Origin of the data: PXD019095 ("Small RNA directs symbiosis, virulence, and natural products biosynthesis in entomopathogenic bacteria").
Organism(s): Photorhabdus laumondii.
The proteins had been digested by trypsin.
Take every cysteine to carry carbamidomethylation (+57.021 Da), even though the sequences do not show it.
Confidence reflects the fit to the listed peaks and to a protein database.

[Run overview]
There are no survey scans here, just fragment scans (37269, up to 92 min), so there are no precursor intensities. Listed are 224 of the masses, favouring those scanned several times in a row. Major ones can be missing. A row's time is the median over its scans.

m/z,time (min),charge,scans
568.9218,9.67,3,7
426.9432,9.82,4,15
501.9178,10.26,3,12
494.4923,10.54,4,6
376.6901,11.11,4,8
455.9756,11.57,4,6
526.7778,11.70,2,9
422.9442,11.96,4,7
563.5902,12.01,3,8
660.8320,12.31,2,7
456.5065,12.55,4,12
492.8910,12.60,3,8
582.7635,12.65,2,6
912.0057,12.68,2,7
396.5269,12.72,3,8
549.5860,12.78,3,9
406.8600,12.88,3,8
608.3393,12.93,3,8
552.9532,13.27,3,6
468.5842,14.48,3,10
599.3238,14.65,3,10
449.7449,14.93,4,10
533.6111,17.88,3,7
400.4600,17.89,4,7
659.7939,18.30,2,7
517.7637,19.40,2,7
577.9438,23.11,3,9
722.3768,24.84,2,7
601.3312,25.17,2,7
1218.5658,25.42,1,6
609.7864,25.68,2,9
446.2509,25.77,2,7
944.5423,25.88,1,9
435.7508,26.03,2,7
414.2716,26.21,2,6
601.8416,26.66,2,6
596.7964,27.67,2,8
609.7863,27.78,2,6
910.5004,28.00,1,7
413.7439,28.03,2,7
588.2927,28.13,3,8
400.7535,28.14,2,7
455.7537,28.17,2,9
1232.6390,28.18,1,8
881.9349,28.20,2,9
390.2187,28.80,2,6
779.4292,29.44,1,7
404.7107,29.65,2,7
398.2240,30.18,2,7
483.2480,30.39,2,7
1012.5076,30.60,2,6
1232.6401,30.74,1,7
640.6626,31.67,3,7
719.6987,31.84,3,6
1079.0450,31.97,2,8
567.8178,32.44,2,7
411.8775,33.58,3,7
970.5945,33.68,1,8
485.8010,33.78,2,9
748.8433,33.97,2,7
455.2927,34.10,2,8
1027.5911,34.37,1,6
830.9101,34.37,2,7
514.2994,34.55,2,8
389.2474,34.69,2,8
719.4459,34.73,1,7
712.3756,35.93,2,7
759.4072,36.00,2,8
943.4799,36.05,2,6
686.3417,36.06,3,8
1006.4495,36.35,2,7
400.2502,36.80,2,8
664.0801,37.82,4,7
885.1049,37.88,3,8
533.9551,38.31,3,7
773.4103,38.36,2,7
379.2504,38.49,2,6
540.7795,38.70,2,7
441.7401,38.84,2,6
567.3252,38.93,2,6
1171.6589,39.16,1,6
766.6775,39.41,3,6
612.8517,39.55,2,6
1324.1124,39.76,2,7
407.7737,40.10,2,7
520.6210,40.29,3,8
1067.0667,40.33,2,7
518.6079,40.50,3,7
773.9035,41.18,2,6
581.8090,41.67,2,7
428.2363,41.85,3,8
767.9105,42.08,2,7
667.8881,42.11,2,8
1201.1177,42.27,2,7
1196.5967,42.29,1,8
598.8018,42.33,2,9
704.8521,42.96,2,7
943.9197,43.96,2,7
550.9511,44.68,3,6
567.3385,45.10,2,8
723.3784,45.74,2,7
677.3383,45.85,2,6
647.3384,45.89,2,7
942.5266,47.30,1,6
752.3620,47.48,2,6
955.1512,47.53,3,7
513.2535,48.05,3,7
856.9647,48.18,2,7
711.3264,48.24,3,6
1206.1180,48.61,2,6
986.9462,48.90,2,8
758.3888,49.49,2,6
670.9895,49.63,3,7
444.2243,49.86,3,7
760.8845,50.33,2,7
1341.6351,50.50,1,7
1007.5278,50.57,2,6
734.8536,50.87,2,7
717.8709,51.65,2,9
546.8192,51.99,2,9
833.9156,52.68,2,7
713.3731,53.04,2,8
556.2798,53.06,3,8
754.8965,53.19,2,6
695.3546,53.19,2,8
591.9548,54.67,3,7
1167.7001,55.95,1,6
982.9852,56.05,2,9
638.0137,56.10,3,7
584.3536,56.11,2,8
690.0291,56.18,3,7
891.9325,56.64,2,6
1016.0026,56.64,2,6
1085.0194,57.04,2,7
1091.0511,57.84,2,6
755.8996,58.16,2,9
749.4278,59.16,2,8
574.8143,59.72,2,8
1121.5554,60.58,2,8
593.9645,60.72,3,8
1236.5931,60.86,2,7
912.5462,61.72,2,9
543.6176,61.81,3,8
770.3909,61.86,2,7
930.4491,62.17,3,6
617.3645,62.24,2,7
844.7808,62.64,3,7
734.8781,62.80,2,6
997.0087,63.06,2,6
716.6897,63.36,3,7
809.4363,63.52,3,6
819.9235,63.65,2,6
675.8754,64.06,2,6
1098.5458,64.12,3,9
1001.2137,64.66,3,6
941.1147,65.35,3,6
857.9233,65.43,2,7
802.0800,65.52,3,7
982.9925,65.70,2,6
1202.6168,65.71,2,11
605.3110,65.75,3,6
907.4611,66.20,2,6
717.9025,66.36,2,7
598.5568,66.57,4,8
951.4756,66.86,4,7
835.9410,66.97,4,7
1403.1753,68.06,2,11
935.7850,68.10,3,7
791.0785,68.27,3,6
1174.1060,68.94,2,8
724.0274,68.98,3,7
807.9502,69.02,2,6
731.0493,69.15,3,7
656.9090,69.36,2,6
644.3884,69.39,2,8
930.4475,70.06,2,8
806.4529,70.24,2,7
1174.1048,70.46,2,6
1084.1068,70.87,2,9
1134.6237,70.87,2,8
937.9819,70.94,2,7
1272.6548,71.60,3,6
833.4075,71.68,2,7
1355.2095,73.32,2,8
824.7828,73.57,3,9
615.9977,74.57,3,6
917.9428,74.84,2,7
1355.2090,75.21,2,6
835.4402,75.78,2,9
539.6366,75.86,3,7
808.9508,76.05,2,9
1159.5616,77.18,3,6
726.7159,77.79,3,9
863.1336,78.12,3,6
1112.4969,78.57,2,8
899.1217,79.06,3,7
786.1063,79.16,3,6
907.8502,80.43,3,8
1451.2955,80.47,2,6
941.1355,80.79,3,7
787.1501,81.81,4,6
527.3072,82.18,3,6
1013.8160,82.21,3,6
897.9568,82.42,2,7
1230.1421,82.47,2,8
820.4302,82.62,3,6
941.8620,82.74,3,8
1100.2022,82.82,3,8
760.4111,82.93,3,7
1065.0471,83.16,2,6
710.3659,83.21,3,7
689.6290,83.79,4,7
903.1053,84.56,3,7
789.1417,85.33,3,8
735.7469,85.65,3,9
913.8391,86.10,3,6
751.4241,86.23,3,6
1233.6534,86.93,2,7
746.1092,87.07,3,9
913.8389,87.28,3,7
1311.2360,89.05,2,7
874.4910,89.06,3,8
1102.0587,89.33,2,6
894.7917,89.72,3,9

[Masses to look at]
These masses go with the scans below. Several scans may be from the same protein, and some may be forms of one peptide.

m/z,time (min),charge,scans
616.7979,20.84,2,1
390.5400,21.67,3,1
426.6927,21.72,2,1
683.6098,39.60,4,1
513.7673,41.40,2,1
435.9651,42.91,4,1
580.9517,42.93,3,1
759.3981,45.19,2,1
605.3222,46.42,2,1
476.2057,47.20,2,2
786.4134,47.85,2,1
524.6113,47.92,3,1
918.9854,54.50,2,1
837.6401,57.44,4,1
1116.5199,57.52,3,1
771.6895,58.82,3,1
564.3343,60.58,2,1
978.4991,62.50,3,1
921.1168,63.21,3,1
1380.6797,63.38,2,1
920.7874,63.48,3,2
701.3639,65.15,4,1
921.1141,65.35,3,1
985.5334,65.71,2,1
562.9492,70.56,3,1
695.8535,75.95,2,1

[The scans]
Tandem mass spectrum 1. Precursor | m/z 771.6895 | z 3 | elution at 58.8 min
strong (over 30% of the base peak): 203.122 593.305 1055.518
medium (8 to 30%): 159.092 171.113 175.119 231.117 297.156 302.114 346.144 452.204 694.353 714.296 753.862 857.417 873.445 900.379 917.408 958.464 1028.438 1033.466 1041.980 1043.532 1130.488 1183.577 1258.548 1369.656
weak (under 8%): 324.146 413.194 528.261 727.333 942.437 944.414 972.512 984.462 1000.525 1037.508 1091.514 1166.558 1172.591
Marked peaks: {"y1": 175.119, "y5": 593.305, "y5^2": 297.156, "y6": 694.353, "y7": 857.417, "y8": 958.464, "y9": 1055.518, "y9^2": 528.261, "y10": 1183.577, "y11": 1369.656, "y12^2": 753.862, "y15^2": 984.462, "y16^2": 1041.980, "y17^2": 1091.514, "b2": 231.117, "b3": 346.144, "b7": 944.414, "b8": 1130.488, "b9": 1258.548, "y9-18": 1037.508, "y10-17": 1166.558, "y16-17^2": 1033.466, "a2": 203.122, "internal DW": 302.114, "internal HW": 324.146, "internal FQH": 413.194, "internal QHW": 452.204, "W immonium": 159.092}
Peptide: MVDWFQHWQPTYTPGTYR (almost certain)
From: Beta-lactamase (ampC, A0A6L9JIA4)

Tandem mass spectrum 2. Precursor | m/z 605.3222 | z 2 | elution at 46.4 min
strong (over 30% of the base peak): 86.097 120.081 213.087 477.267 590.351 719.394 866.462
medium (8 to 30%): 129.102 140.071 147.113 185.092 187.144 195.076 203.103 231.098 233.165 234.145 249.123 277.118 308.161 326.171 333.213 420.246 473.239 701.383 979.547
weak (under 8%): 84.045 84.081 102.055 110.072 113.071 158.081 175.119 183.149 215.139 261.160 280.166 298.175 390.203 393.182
Marked peaks: {"y1": 147.113, "y2": 234.145, "y3": 333.213, "y4": 420.246, "y5": 477.267, "y6": 590.351, "y7": 719.394, "y8": 866.462, "y9": 979.547, "b2": 231.098, "y1-18": 129.102, "y7-18": 701.383, "b2-18": 213.087, "b3-18": 326.171, "b4-18": 473.239, "a1": 102.055, "a2": 203.103, "internal TI-28": 187.144, "internal TI": 215.139, "internal IF-28": 233.165, "internal FE-28": 249.123, "internal IF": 261.160, "internal FE": 277.118, "internal IFE": 390.203, "E-18 immonium": 84.045, "K-17 immonium": 84.081, "L/I immonium": 86.097, "F immonium": 120.081}
Peptide: ETIFELGSVSK (almost certain)
From: Beta-lactamase (ampC, A0A6L9JIA4)

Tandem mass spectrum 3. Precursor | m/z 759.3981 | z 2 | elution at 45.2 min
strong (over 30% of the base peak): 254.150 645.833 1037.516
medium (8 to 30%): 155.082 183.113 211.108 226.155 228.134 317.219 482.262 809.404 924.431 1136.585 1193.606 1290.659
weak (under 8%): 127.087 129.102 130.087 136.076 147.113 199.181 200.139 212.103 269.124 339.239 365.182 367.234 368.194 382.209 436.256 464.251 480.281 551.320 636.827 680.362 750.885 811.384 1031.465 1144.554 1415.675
Marked peaks: {"y1": 147.113, "y3": 317.219, "y4": 480.281, "y5": 551.320, "y6": 680.362, "y7": 809.404, "y8": 924.431, "y9": 1037.516, "y10": 1136.585, "y11": 1193.606, "y12": 1290.659, "y12^2": 645.833, "b2": 228.134, "b4": 382.209, "y1-18": 129.102, "y1-17": 130.087, "y12-18^2": 636.827, "b2-17": 211.108, "b4-17": 365.182, "b5-17": 464.251, "a2": 200.139, "prec-17^2": 750.885, "internal PG-28": 127.087, "internal PG": 155.082, "internal NP": 212.103, "internal PGV": 254.150, "internal NPG": 269.124, "internal PGVL": 367.234, "internal NPGV": 368.194, "internal PGVLD": 482.262, "Y immonium": 136.076}
Peptide: INPGVLDEEAYGLK (almost certain)
From: Beta-lactamase (ampC, A0A6L9JIA4)

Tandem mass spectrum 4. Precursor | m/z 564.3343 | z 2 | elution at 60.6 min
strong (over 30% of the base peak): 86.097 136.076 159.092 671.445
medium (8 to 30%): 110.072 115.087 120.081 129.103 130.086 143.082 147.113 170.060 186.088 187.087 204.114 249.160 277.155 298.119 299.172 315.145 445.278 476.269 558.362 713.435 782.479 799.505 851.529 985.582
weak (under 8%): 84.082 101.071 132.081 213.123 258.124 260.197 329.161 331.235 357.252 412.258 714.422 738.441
Marked peaks: {"y1": 147.113, "y2": 260.197, "y3": 331.235, "y4": 445.278, "y5": 558.362, "y6": 671.445, "y7": 799.505, "y8": 985.582, "b2": 143.082, "b3": 329.161, "y1-18": 129.103, "y1-17": 130.086, "y7-17": 782.479, "a2": 115.087, "internal NA": 186.088, "internal AW": 258.124, "internal LNA": 299.172, "internal WQ": 315.145, "internal ILNA": 412.258, "K-17 immonium": 84.082, "L/I immonium": 86.097, "Q immonium": 101.071, "W immonium": 159.092}
Peptide: AAWQILNALK (almost certain)
From: Beta-lactamase (ampC, A0A6L9JIA4)

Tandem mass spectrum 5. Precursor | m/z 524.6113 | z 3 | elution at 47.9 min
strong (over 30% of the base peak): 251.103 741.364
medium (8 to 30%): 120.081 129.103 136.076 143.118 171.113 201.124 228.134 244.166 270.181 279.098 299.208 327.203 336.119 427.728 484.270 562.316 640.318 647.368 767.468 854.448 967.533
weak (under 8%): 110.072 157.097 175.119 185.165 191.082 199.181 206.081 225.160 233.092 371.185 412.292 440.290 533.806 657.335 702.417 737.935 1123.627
Marked peaks: {"y1": 175.119, "y5": 640.318, "y6": 741.364, "y6^2": 371.185, "y7": 854.448, "y7^2": 427.728, "y8": 967.533, "y8^2": 484.270, "y9^2": 533.806, "y10": 1123.627, "y10^2": 562.316, "y12^2": 647.368, "b2": 279.098, "b3": 336.119, "a2": 251.103, "internal GV-28": 129.103, "internal GL-28": 143.118, "internal GV": 157.097, "internal GL": 171.113, "internal GLG": 228.134, "internal LGV": 270.181, "internal GLGV": 327.203, "H immonium": 110.072, "Y immonium": 136.076}
Peptide: DYGLGVLITDHNVR (almost certain)
From: Lipopolysaccharide export system ATP-binding protein LptB (lptB, A0A6L9JMN5)

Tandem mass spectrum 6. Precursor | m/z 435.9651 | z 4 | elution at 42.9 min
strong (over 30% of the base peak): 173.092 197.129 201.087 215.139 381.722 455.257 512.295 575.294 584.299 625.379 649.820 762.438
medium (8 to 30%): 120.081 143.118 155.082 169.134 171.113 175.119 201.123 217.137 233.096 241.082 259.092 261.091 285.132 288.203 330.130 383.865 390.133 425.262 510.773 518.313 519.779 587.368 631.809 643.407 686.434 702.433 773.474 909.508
Marked peaks: {"y1": 175.119, "y2": 288.203, "y3": 425.262, "y4": 512.295, "y5": 625.379, "y6": 762.438, "y6^2": 381.722, "y7": 909.508, "y7^2": 455.257, "y8^2": 519.779, "y9^2": 584.299, "y10^2": 649.820, "b2": 201.087, "b3": 330.130, "y8-18^2": 510.773, "y9-18^2": 575.294, "a2": 173.092, "internal IS": 201.123, "internal ME-28": 233.096, "internal EE-18": 241.082, "internal EE": 259.092, "internal ME": 261.091, "internal FH": 285.132, "internal MEE": 390.133, "F immonium": 120.081}
Peptide: AEELMEEFHISHLR (almost certain)
From: Lipopolysaccharide export system ATP-binding protein LptB (lptB, A0A6L9JMN5)

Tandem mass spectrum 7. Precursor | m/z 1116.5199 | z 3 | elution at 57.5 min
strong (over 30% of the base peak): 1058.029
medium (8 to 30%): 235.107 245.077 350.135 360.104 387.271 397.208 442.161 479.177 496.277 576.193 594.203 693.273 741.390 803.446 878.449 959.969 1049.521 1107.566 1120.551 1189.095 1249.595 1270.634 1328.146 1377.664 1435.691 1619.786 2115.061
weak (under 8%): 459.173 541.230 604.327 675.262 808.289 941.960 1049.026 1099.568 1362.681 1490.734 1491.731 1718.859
Marked peaks: {"y5": 604.327, "y6": 741.390, "y7": 878.449, "y9": 1120.551, "y10": 1249.595, "y11": 1362.681, "y12": 1490.734, "y13": 1619.786, "y14": 1718.859, "y16^2": 959.969, "y18": 2115.061, "y18^2": 1058.029, "y19^2": 1107.566, "y20^2": 1189.095, "y21^2": 1270.634, "y22^2": 1328.146, "y23^2": 1377.664, "b2": 235.107, "b3": 350.135, "b4": 479.177, "b5": 594.203, "b6": 693.273, "b7": 808.289, "y18-18^2": 1049.026, "y18-17^2": 1049.521, "b5-18": 576.193, "b6-18": 675.262, "internal DE": 245.077, "internal DED": 360.104, "internal PVAE": 397.208, "internal DYY": 442.161, "internal DEDV": 459.173, "internal PVAEV": 496.277, "internal VDYY": 541.230, "y12 M+1": 1491.731}
Peptide: SFDEDVDYYVPVAEVEQIENQHHEQISK (almost certain)
From: Cytochrome bo(3) ubiquinol oxidase subunit 1 (GPY51_11035, A0A6L9JJK5)

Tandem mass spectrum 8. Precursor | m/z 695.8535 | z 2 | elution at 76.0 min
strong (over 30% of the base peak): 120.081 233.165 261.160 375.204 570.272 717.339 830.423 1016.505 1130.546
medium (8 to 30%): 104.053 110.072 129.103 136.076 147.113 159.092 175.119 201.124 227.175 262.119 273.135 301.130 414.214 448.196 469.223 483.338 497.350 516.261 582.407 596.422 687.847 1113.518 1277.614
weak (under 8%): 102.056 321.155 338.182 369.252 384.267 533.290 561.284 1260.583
Marked peaks: {"y1": 175.119, "y2": 338.182, "y3": 469.223, "y4": 570.272, "y5": 717.339, "y6": 830.423, "y7": 1016.505, "y8": 1130.546, "y9": 1277.614, "b2": 261.160, "b3": 375.204, "b4": 561.284, "y2-17": 321.155, "y8-17": 1113.518, "y9-17": 1260.583, "a2": 233.165, "a4": 533.290, "internal FN": 262.119, "internal NW-28": 273.135, "internal NW": 301.130, "internal NWL": 414.214, "internal FNW": 448.196, "M immonium": 104.053, "F immonium": 120.081, "Y immonium": 136.076, "W immonium": 159.092}
Peptide: IFNWLFTMYR (almost certain)
From: Cytochrome bo(3) ubiquinol oxidase subunit 1 (GPY51_11035, A0A6L9JJK5)

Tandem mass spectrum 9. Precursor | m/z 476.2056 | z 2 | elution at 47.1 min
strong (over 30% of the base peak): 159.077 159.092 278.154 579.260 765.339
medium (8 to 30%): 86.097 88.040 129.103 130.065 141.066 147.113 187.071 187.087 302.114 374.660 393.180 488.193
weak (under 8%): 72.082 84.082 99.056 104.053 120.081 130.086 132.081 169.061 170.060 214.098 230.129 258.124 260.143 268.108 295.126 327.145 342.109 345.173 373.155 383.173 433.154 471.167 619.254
Marked peaks: {"y1": 147.113, "y2": 278.154, "y3": 393.180, "y4": 579.260, "y5": 765.339, "y5^2": 383.173, "b2": 187.071, "b3": 373.155, "y1-18": 129.103, "y1-17": 130.086, "y2-18": 260.143, "y5-17^2": 374.660, "b2-18": 169.061, "a1": 88.040, "a2": 159.077, "internal AW-28": 230.129, "internal AW": 258.124, "internal WD": 302.114, "internal WDM": 433.154, "internal WWD": 488.193, "K-17 immonium": 84.082, "M immonium": 104.053, "W immonium": 159.092}
Peptide: DAWWDMK (almost certain)
From: Cytochrome bo(3) ubiquinol oxidase subunit 1 (GPY51_11035, A0A6L9JJK5)

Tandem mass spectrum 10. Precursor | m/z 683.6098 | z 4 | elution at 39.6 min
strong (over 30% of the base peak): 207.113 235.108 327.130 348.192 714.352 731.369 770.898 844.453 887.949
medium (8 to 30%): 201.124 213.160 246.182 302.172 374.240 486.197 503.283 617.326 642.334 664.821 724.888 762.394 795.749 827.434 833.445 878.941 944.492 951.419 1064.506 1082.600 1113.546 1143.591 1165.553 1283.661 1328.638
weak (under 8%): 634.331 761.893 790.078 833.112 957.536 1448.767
Marked peaks: {"y2": 246.182, "y3": 374.240, "y4": 503.283, "y5": 617.326, "y6": 731.369, "y7": 844.453, "y8": 957.536, "y11": 1283.661, "y11^2": 642.334, "y21^3": 762.394, "y23^3": 833.112, "b2": 235.108, "b3": 348.192, "b10": 1082.600, "b14": 1448.767, "b14^2": 724.888, "b17^2": 887.949, "b18^2": 944.492, "y7-17": 827.434, "b17-18^2": 878.941, "a2": 207.113, "internal IV": 213.160, "internal PND": 327.130, "internal NNEQ": 486.197, "y23^3 M+1": 833.445}
Peptide: AYIVSQGHLIAHGTPNDILNNEQVK (almost certain)
From: Lipopolysaccharide export system ATP-binding protein LptB (lptB, A0A6L9JMN5)

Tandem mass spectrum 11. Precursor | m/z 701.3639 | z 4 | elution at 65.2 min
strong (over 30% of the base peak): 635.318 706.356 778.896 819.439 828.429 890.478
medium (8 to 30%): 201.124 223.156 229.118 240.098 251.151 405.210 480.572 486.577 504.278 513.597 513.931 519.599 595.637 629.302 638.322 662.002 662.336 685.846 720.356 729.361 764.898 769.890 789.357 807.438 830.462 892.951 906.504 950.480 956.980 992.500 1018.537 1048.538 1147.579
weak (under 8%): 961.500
Marked peaks: {"y3": 405.210, "y4": 504.278, "y5": 635.318, "y6": 706.356, "y7": 819.439, "y8": 890.478, "y9": 1018.537, "y10": 1147.579, "b2": 251.151, "b7": 789.357, "b12^2": 629.302, "b13^2": 685.846, "b14^2": 729.361, "b14^3": 486.577, "b15^2": 778.896, "b15^3": 519.599, "b16^2": 828.429, "b17^2": 892.951, "b17^3": 595.637, "b18^2": 956.980, "b18^3": 638.322, "b19^2": 992.500, "b19^3": 662.002, "b14-18^2": 720.356, "b15-18^2": 769.890, "a2": 223.156, "internal LS": 201.124, "internal DI": 229.118, "b19^3 M+1": 662.336}
Peptide: HLSENAHKPGADISVVEQALAMVTER (almost certain)
From: tRNA-dihydrouridine(20/20a) synthase (dusA, A0A6L9JTQ1)

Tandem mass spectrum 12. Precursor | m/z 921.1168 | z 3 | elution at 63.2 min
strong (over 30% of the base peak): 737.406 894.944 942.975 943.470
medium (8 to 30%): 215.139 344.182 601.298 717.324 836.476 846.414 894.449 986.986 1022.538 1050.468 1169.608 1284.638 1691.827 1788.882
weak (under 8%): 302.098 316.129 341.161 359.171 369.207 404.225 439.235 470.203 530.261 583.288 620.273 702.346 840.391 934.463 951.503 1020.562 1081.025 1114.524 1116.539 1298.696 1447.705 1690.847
Marked peaks: {"y3": 404.225, "y6": 737.406, "y6^2": 369.207, "y7": 836.476, "y8": 951.503, "y9": 1022.538, "y10": 1169.608, "y11": 1284.638, "y12": 1447.705, "y14": 1691.827, "y14^2": 846.414, "y15": 1788.882, "y15^2": 894.944, "y16^2": 943.470, "y17^2": 986.986, "y19^2": 1081.025, "y20^2": 1116.539, "b2": 215.139, "b3": 344.182, "b4": 530.261, "b5": 601.298, "b6": 702.346, "b5-18": 583.288, "internal EW": 316.129, "internal WAT-18": 341.161, "internal WAT": 359.171, "internal PPPF": 439.235, "internal PPFYN[Deamidated]": 620.273, "internal PPPFYN[Deamidated]": 717.324}
Peptide: TLEWATSSPPPFYN[Deamidated]FADVPHVQTR (almost certain)
From: Cytochrome bo(3) ubiquinol oxidase subunit 1 (GPY51_11035, A0A6L9JJK5)

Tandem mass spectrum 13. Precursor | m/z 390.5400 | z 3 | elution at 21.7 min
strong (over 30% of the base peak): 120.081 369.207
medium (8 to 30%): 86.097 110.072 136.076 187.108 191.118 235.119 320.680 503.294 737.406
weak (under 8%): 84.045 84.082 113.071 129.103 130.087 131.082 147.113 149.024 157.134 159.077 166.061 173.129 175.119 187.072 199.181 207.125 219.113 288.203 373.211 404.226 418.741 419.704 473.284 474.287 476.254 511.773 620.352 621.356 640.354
Against scan 12, the neutral mass is about 1591.73 Da lighter. The peaks in common include that scan's y3, y6 and y6^2. Moved by the same mass, divided by the ion's charge: that scan's y20^2 to 320.680 (y5^2 here).
Marked peaks: {"y1": 175.119, "y3": 404.226, "y4": 503.294, "y5": 640.354, "y5^2": 320.680, "y6": 737.406, "y6^2": 369.207, "y7^2": 418.741, "y8^2": 476.254, "y9^2": 511.773, "b2": 219.113, "a2": 191.118, "internal AD-28": 159.077, "internal AD": 187.072, "internal PH-28": 207.125, "internal PH": 235.119, "Q-17 immonium": 84.045, "H immonium": 110.072, "F immonium": 120.081}
Peptide: FADVPHVQTR (almost certain)
From: Cytochrome bo(3) ubiquinol oxidase subunit 1 (GPY51_11035, A0A6L9JJK5)

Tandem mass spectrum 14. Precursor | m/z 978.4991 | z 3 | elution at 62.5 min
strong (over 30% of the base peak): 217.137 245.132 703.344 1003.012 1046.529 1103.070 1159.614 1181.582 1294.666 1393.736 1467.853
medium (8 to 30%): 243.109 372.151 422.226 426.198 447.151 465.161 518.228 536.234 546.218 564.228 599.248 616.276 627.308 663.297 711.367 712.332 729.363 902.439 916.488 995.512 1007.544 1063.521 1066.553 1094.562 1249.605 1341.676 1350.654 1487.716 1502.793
Marked peaks: {"y6": 703.344, "y9": 1063.521, "y10": 1249.605, "y11": 1350.654, "y12": 1487.716, "y17^2": 1003.012, "y18^2": 1046.529, "y19^2": 1103.070, "y20^2": 1159.614, "b2": 245.132, "b5": 616.276, "b6": 729.363, "b18^2": 1066.553, "y4-17": 518.228, "y19-17^2": 1094.562, "b5-17": 599.248, "b6-17": 712.332, "a2": 217.137, "internal NQ": 243.109, "internal ENQ": 372.151, "internal PAQE": 426.198}
Peptide: LMENQILSPLGLHHTWFNVPAQEMK (almost certain)
From: Beta-lactamase (ampC, A0A6L9JIA4)

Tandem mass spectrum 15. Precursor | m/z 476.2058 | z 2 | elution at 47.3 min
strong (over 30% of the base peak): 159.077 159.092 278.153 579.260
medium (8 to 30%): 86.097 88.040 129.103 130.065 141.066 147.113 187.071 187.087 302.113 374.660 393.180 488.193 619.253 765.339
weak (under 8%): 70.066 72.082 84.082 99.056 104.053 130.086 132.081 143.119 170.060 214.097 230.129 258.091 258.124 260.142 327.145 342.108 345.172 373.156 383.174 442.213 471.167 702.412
Same precursor as scan 9 and at about the same time. Recurring here: scan 9's b2, y1, y2, y3, y4, y5 and y5^2.
Marked peaks: {"y1": 147.113, "y2": 278.153, "y3": 393.180, "y4": 579.260, "y5": 765.339, "y5^2": 383.174, "b2": 187.071, "y1-18": 129.103, "y1-17": 130.086, "y2-18": 260.142, "y5-17^2": 374.660, "a1": 88.040, "a2": 159.077, "internal AW-28": 230.129, "internal AW": 258.124, "internal WD": 302.113, "internal WWD": 488.193, "K-17 immonium": 84.082, "M immonium": 104.053, "W immonium": 159.092}
Peptide: DAWWDMK (almost certain)
From: Cytochrome bo(3) ubiquinol oxidase subunit 1 (GPY51_11035, A0A6L9JJK5)

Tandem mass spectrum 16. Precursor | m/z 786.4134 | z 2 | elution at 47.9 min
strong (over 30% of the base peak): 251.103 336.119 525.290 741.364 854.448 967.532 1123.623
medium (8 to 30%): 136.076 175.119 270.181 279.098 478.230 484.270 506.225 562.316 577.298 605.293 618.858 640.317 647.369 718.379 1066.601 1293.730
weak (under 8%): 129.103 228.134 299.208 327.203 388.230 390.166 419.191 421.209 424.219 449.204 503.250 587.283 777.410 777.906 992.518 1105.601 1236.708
The same neutral mass as scan 5, in a different charge state and at about the same time. Recurring here: that scan's y5, y6, y7, y8, y8^2, y10, y10^2 and y12^2.
Marked peaks: {"y1": 175.119, "y3": 388.230, "y4": 525.290, "y5": 640.317, "y6": 741.364, "y7": 854.448, "y8": 967.532, "y8^2": 484.270, "y9": 1066.601, "y10": 1123.623, "y10^2": 562.316, "y11": 1236.708, "y11^2": 618.858, "y12": 1293.730, "y12^2": 647.369, "b2": 279.098, "b3": 336.119, "b4": 449.204, "b5": 506.225, "b6": 605.293, "b7": 718.379, "b6-18": 587.283, "a2": 251.103, "a4": 421.209, "a5": 478.230, "a6": 577.298, "prec-18^2": 777.410, "prec-17^2": 777.906, "internal GLG": 228.134, "internal LGV": 270.181, "internal GLGV": 327.203, "Y immonium": 136.076}
Peptide: DYGLGVLITDHNVR (almost certain)
From: Lipopolysaccharide export system ATP-binding protein LptB (lptB, A0A6L9JMN5)

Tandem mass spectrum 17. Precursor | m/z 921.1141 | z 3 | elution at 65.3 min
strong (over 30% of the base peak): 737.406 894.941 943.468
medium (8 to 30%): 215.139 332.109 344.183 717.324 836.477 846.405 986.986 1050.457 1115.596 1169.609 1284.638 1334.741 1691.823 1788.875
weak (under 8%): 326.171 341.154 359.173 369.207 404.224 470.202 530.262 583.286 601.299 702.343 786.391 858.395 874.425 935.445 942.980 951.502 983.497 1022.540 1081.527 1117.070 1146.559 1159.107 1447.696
Same precursor as scan 12, but 2 min later. Recurring here: that scan's y10, y11, y12, y14, y15, y15^2, y16^2 and y17^2.
Marked peaks: {"y3": 404.224, "y6": 737.406, "y6^2": 369.207, "y7": 836.477, "y8": 951.502, "y9": 1022.540, "y10": 1169.609, "y11": 1284.638, "y12": 1447.696, "y14": 1691.823, "y15": 1788.875, "y15^2": 894.941, "y16^2": 943.468, "y17^2": 986.986, "b2": 215.139, "b3": 344.183, "b4": 530.262, "b5": 601.299, "b6": 702.343, "b3-18": 326.171, "b5-18": 583.286, "b8-18": 858.395, "internal WAT": 359.173, "internal PPPFYN[Deamidated]": 717.324}
Peptide: TLEWATSSPPPFYN[Deamidated]FADVPHVQTR (almost certain)
From: Cytochrome bo(3) ubiquinol oxidase subunit 1 (GPY51_11035, A0A6L9JJK5)

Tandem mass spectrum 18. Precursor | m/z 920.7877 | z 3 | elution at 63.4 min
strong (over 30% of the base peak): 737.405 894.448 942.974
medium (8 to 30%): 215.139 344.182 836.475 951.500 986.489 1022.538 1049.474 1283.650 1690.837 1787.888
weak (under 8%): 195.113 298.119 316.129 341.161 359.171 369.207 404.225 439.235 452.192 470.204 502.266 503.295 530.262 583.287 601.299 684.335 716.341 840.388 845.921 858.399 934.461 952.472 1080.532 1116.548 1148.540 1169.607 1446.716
Compared with scan 17, this peptide measures about 0.98 Da lighter. Recurring here: scan 17's b5, y3, y6, y6^2, y7, y8, y9 and y10. Moved by the same mass, divided by the ion's charge: that scan's y11 to 1283.650, y12 to 1446.716, y14 to 1690.837, y15 to 1787.888, y15^2 to 894.448.
Marked peaks: {"y3": 404.225, "y4": 503.295, "y6": 737.405, "y6^2": 369.207, "y7": 836.475, "y8": 951.500, "y9": 1022.538, "y10": 1169.607, "y11": 1283.650, "y12": 1446.716, "y14": 1690.837, "y14^2": 845.921, "y15": 1787.888, "y15^2": 894.448, "y16^2": 942.974, "y17^2": 986.489, "y19^2": 1080.532, "b2": 215.139, "b3": 344.182, "b4": 530.262, "b5": 601.299, "b5-18": 583.287, "b6-18": 684.335, "b8-18": 858.399, "a4": 502.266, "internal PP": 195.113, "internal EW-18": 298.119, "internal EW": 316.129, "internal WAT-18": 341.161, "internal WAT": 359.171, "internal PPPF": 439.235, "internal PPPFYN": 716.341}
Peptide: TLEWATSSPPPFYNFADVPHVQTR (almost certain)
From: Cytochrome bo(3) ubiquinol oxidase subunit 1 (GPY51_11035, A0A6L9JJK5)

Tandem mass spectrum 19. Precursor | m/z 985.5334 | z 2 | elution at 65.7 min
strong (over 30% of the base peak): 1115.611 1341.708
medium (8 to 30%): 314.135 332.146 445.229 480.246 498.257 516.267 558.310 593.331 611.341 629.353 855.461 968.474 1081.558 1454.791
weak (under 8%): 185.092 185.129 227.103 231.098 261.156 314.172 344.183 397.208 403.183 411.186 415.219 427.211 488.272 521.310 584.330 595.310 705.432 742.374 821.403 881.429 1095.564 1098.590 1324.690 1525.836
Marked peaks: {"y2": 261.156, "y4": 521.310, "y6": 705.432, "y10": 1115.611, "y10^2": 558.310, "y12": 1341.708, "y13": 1454.791, "y14": 1525.836, "b3": 332.146, "b4": 445.229, "b5": 516.267, "b6": 629.353, "y10-17": 1098.590, "y12-17": 1324.690, "b2-18": 185.092, "b3-18": 314.135, "b5-18": 498.257, "b6-18": 611.341, "a5": 488.272, "internal LA": 185.129, "internal PE": 227.103, "internal TE": 231.098, "internal ELA": 314.172, "internal TEL": 344.183, "internal PPTD": 411.186, "internal TELA": 415.219, "internal PPTDAL": 595.310}
Peptide: TTELALPEPPTDALFINK (highly likely)
From: Beta-lactamase (ampC, A0A6L9JIA4)

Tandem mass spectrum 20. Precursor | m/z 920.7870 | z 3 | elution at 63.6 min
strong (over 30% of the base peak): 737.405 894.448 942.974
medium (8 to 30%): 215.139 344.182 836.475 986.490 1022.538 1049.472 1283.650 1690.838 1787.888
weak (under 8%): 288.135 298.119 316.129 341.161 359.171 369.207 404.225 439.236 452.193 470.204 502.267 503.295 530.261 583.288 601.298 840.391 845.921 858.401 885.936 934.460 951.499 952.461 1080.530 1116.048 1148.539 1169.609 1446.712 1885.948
The same precursor as scan 18 and at about the same time. Shared peaks include that scan's y12, y14, y14^2, y15, y15^2, y16^2, y17^2 and y19^2.
Marked peaks: {"y3": 404.225, "y4": 503.295, "y6": 737.405, "y6^2": 369.207, "y7": 836.475, "y8": 951.499, "y9": 1022.538, "y10": 1169.609, "y11": 1283.650, "y12": 1446.712, "y14": 1690.838, "y14^2": 845.921, "y15": 1787.888, "y15^2": 894.448, "y16^2": 942.974, "y17^2": 986.490, "y19^2": 1080.530, "y20^2": 1116.048, "b2": 215.139, "b3": 344.182, "b4": 530.261, "b5": 601.298, "y15-17^2": 885.936, "b5-18": 583.288, "b8-18": 858.401, "a4": 502.267, "internal EW-28": 288.135, "internal EW-18": 298.119, "internal EW": 316.129, "internal WAT-18": 341.161, "internal WAT": 359.171, "internal PPPF": 439.236}
Peptide: TLEWATSSPPPFYNFADVPHVQTR (almost certain)
From: Cytochrome bo(3) ubiquinol oxidase subunit 1 (GPY51_11035, A0A6L9JJK5)

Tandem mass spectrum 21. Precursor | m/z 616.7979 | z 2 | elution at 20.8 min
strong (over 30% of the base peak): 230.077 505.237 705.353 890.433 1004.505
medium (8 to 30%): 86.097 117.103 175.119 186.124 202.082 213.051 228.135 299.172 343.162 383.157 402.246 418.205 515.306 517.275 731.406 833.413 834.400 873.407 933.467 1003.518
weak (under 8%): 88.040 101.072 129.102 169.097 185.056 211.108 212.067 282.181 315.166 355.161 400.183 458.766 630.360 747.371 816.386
Marked peaks: {"y1": 175.119, "y4": 418.205, "y5": 505.237, "y7": 705.353, "y8": 833.413, "y9": 890.433, "y10": 1003.518, "b2": 230.077, "b3": 343.162, "b4": 400.183, "y8-17": 816.386, "y9-17": 873.407, "b2-18": 212.067, "b2-17": 213.051, "b4-17": 383.157, "a1": 88.040, "a2": 202.082, "a3": 315.166, "internal NL": 228.135, "internal LGQ": 299.172, "L/I immonium": 86.097, "Q immonium": 101.072}
Peptide: DNLGQSLSGGER (almost certain)
From: Lipopolysaccharide export system ATP-binding protein LptB (lptB, A0A6L9JMN5)

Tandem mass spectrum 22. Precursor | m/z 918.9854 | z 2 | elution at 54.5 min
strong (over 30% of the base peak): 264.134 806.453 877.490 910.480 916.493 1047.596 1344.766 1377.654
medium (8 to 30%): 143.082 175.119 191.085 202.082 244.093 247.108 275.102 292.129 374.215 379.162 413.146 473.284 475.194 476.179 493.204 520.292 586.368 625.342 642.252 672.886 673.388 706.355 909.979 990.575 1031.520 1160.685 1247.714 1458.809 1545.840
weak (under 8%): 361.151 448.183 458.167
Marked peaks: {"y1": 175.119, "y3": 374.215, "y4": 473.284, "y5": 586.368, "y7": 806.453, "y8": 877.490, "y9": 990.575, "y10": 1047.596, "y11": 1160.685, "y12": 1247.714, "y13": 1344.766, "y13^2": 672.886, "y14": 1458.809, "y15": 1545.840, "b2": 292.129, "b3": 379.162, "b4": 493.204, "b10": 1031.520, "b2-17": 275.102, "b3-18": 361.151, "b4-18": 475.194, "b4-17": 476.179, "a2": 264.134, "prec-18^2": 909.979, "prec-17^2": 910.480, "internal SN": 202.082, "y13^2 M+1": 673.388}
Peptide: QYSNPSIGLAGYIVAQR (almost certain)
From: Beta-lactamase (ampC, A0A6L9JIA4)

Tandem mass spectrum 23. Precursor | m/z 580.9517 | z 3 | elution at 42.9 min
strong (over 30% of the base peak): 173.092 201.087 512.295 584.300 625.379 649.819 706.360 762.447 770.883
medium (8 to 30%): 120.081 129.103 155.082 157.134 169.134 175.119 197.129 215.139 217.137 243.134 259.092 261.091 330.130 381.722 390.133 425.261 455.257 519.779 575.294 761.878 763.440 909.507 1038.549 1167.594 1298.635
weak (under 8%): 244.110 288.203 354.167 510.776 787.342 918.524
Same neutral mass as scan 6, in a different charge state and at about the same time. Recurring here: scan 6's y4, y5, y6^2, y7, y7^2, y8^2, y9^2 and y10^2.
Marked peaks: {"y1": 175.119, "y2": 288.203, "y3": 425.261, "y4": 512.295, "y5": 625.379, "y6^2": 381.722, "y7": 909.507, "y7^2": 455.257, "y8": 1038.549, "y8^2": 519.779, "y9": 1167.594, "y9^2": 584.300, "y10": 1298.635, "y10^2": 649.819, "y11^2": 706.360, "y12^2": 770.883, "b2": 201.087, "b3": 330.130, "y8-18^2": 510.776, "y12-18^2": 761.878, "a2": 173.092, "internal EL-28": 215.139, "internal EL": 243.134, "internal EE": 259.092, "internal ME": 261.091, "internal MEE": 390.133, "F immonium": 120.081}
Peptide: AEELMEEFHISHLR (almost certain)
From: Lipopolysaccharide export system ATP-binding protein LptB (lptB, A0A6L9JMN5)

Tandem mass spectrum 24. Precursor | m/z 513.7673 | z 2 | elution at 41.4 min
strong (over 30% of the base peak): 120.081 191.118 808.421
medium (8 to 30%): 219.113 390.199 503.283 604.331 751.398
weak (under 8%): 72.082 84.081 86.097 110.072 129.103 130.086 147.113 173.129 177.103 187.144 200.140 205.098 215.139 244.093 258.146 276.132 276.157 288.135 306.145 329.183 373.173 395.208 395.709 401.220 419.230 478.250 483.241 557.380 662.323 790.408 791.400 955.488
Marked peaks: {"y1": 147.113, "y2": 276.157, "y3": 390.199, "y4": 503.283, "y5": 604.331, "y7": 808.421, "y8": 955.488, "y8^2": 478.250, "b2": 219.113, "b3": 276.132, "y1-18": 129.103, "y1-17": 130.086, "y2-18": 258.146, "y3-17": 373.173, "y7-18": 790.408, "y7-17": 791.400, "y7-18^2": 395.709, "a2": 191.118, "internal FG-28": 177.103, "internal TL-28": 187.144, "internal FG": 205.098, "internal TL": 215.139, "internal NE": 244.093, "internal GFT-18": 288.135, "internal GFT": 306.145, "internal TLN": 329.183, "internal GFTL": 419.230, "K-17 immonium": 84.081, "L/I immonium": 86.097, "F immonium": 120.081}
Peptide: AFGFTLNEK (almost certain)
From: Cytochrome bo(3) ubiquinol oxidase subunit 1 (GPY51_11035, A0A6L9JJK5)

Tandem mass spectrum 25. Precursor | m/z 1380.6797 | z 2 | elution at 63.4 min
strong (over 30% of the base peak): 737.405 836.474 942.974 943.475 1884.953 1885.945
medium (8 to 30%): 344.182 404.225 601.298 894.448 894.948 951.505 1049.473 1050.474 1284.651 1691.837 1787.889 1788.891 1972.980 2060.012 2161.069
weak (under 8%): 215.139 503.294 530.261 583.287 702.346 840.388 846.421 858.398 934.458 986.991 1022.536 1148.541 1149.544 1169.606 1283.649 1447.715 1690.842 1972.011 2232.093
Same neutral mass as scan 18, in a different charge state and at about the same time. Shared peaks include that scan's y8, y9, y10, y11, y14, y15, y15^2 and y16^2.
Marked peaks: {"y3": 404.225, "y4": 503.294, "y6": 737.405, "y7": 836.474, "y8": 951.505, "y9": 1022.536, "y10": 1169.606, "y11": 1283.649, "y14": 1690.842, "y15": 1787.889, "y15^2": 894.448, "y16": 1884.953, "y16^2": 942.974, "b2": 215.139, "b3": 344.182, "b4": 530.261, "b5": 601.298, "b6": 702.346, "b5-18": 583.287, "b8-18": 858.398, "y11 M+1": 1284.651}
Peptide: TLEWATSSPPPFYNFADVPHVQTR (almost certain)
From: Cytochrome bo(3) ubiquinol oxidase subunit 1 (GPY51_11035, A0A6L9JJK5)

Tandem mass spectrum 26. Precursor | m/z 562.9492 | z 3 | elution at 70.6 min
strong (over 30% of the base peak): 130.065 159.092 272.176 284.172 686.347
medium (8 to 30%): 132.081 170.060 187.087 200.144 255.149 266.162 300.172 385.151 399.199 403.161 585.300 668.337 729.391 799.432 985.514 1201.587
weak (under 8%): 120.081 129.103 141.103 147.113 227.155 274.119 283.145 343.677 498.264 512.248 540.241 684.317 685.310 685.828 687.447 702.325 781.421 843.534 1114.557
Marked peaks: {"y1": 147.113, "y2": 284.172, "y3": 399.199, "y4": 498.264, "y5": 585.300, "y6": 686.347, "y6^2": 343.677, "y7": 799.432, "y8": 985.514, "y9": 1114.557, "y10": 1201.587, "b2": 300.172, "b5": 702.325, "y1-18": 129.103, "y2-18": 266.162, "y6-18": 668.337, "y7-18": 781.421, "y11-17^2": 685.828, "b5-18": 684.317, "a2": 272.176, "internal WS": 274.119, "internal WSE-18": 385.151, "internal WSE": 403.161, "W immonium": 159.092}
Peptide: WLWSEWLTSVDHK (almost certain)
From: Cytochrome bo(3) ubiquinol oxidase subunit 1 (GPY51_11035, A0A6L9JJK5)

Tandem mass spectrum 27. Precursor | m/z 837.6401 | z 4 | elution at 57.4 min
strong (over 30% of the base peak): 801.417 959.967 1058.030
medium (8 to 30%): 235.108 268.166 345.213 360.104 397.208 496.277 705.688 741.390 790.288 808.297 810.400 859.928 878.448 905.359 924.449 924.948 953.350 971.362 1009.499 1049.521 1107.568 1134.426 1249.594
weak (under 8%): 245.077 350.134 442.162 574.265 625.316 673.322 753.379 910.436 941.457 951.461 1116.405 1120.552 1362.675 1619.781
Same neutral mass as scan 7, at another charge and at about the same time. The peaks in common include scan 7's y7, y9, y10, y11, y13, y16^2, y18^2 and y19^2.
Marked peaks: {"y6": 741.390, "y7": 878.448, "y9": 1120.552, "y10": 1249.594, "y11": 1362.675, "y13": 1619.781, "y13^2": 810.400, "y14^2": 859.928, "y15^2": 924.449, "y16^2": 959.967, "y17^2": 1009.499, "y18^2": 1058.030, "y18^3": 705.688, "y19^2": 1107.568, "b2": 235.108, "b3": 350.134, "b7": 808.297, "b8": 971.362, "b9": 1134.426, "y16-17^2": 951.461, "y18-17^2": 1049.521, "b7-18": 790.288, "b8-18": 953.350, "b9-18": 1116.405, "internal DE": 245.077, "internal PVA": 268.166, "internal DED": 360.104, "internal PVAE": 397.208, "internal DYY": 442.162, "internal PVAEV": 496.277, "internal PVAEVE": 625.316, "y15^2 M+1": 924.948}
Peptide: SFDEDVDYYVPVAEVEQIENQHHEQISK (almost certain)
From: Cytochrome bo(3) ubiquinol oxidase subunit 1 (GPY51_11035, A0A6L9JJK5)

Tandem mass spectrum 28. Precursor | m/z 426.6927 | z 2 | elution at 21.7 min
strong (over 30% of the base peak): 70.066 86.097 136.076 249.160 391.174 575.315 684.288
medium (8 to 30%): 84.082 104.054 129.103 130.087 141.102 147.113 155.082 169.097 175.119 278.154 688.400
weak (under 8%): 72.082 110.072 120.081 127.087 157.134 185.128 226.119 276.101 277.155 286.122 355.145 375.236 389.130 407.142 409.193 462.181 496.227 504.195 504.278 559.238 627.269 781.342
Marked peaks: {"y1": 147.113, "y2": 278.154, "y3": 409.193, "y4": 496.227, "y5": 627.269, "y6": 684.288, "y7": 781.342, "y7^2": 391.174, "b2": 169.097, "b3": 226.119, "y1-18": 129.103, "y1-17": 130.087, "a2": 141.102, "internal PG-28": 127.087, "internal PG": 155.082, "internal GMS": 276.101, "internal PGM": 286.122, "internal GMSM": 407.142, "internal PGMSM": 504.195, "P immonium": 70.066, "K-17 immonium": 84.082, "M immonium": 104.054}
Peptide: APGMSMMK (almost certain)
From: Cytochrome bo(3) ubiquinol oxidase subunit 1 (GPY51_11035, A0A6L9JJK5)

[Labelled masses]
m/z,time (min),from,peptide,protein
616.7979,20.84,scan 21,DNLGQSLSGGER,lptB
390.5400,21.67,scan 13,FADVPHVQTR,Cytochrome bo(3) ubiquinol oxidase subunit 1 (A0A6L9JJK5)
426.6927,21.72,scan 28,APGMSMMK,Cytochrome bo(3) ubiquinol oxidase subunit 1 (A0A6L9JJK5)
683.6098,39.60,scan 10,AYIVSQGHLIAHGTPNDILNNEQVK,lptB
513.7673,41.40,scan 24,AFGFTLNEK,Cytochrome bo(3) ubiquinol oxidase subunit 1 (A0A6L9JJK5)
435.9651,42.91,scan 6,AEELMEEFHISHLR,lptB
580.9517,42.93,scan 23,AEELMEEFHISHLR,lptB
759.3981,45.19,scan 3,INPGVLDEEAYGLK,ampC
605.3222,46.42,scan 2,ETIFELGSVSK,ampC
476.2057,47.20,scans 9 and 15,DAWWDMK,Cytochrome bo(3) ubiquinol oxidase subunit 1 (A0A6L9JJK5)
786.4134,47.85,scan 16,DYGLGVLITDHNVR,lptB
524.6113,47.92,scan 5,DYGLGVLITDHNVR,lptB
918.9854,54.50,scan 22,QYSNPSIGLAGYIVAQR,ampC
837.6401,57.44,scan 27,SFDEDVDYYVPVAEVEQIENQHHEQISK,Cytochrome bo(3) ubiquinol oxidase subunit 1 (A0A6L9JJK5)
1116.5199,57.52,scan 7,SFDEDVDYYVPVAEVEQIENQHHEQISK,Cytochrome bo(3) ubiquinol oxidase subunit 1 (A0A6L9JJK5)
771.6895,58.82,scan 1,MVDWFQHWQPTYTPGTYR,ampC
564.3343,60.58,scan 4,AAWQILNALK,ampC
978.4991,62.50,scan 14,LMENQILSPLGLHHTWFNVPAQEMK,ampC
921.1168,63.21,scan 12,TLEWATSSPPPFYN[Deamidated]FADVPHVQTR,Cytochrome bo(3) ubiquinol oxidase subunit 1 (A0A6L9JJK5)
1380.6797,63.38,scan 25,TLEWATSSPPPFYNFADVPHVQTR,Cytochrome bo(3) ubiquinol oxidase subunit 1 (A0A6L9JJK5)
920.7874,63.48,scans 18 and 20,TLEWATSSPPPFYNFADVPHVQTR,Cytochrome bo(3) ubiquinol oxidase subunit 1 (A0A6L9JJK5)
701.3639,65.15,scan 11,HLSENAHKPGADISVVEQALAMVTER,dusA
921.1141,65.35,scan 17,TLEWATSSPPPFYN[Deamidated]FADVPHVQTR,Cytochrome bo(3) ubiquinol oxidase subunit 1 (A0A6L9JJK5)
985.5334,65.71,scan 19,TTELALPEPPTDALFINK,ampC
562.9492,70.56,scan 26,WLWSEWLTSVDHK,Cytochrome bo(3) ubiquinol oxidase subunit 1 (A0A6L9JJK5)
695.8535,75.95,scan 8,IFNWLFTMYR,Cytochrome bo(3) ubiquinol oxidase subunit 1 (A0A6L9JJK5)

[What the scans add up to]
- Scans 1, 2, 3, 4, 14, 19 and 22: 7 peptides of Beta-lactamase (ampC, A0A6L9JIA4). These scans cover residues 80-90, 154-188, 196-220, 235-248, 322-339 and 376-385 of its 385 residues.
- Scans 5, 6, 10, 16, 21 and 23: 4 peptides of Lipopolysaccharide export system ATP-binding protein LptB (lptB, A0A6L9JMN5). These scans cover residues 118-143, 185-198 and 207-231 of its 241 residues.
- Scans 7, 8, 9, 12, 13, 15, 17, 18, 20, 24, 25, 26, 27 and 28: 8 peptides of Cytochrome bo(3) ubiquinol oxidase subunit 1 (GPY51_11035, A0A6L9JJK5). These scans cover residues 43-55, 217-224, 363-372, 443-451, 538-568 and 629-656 of its 663 residues.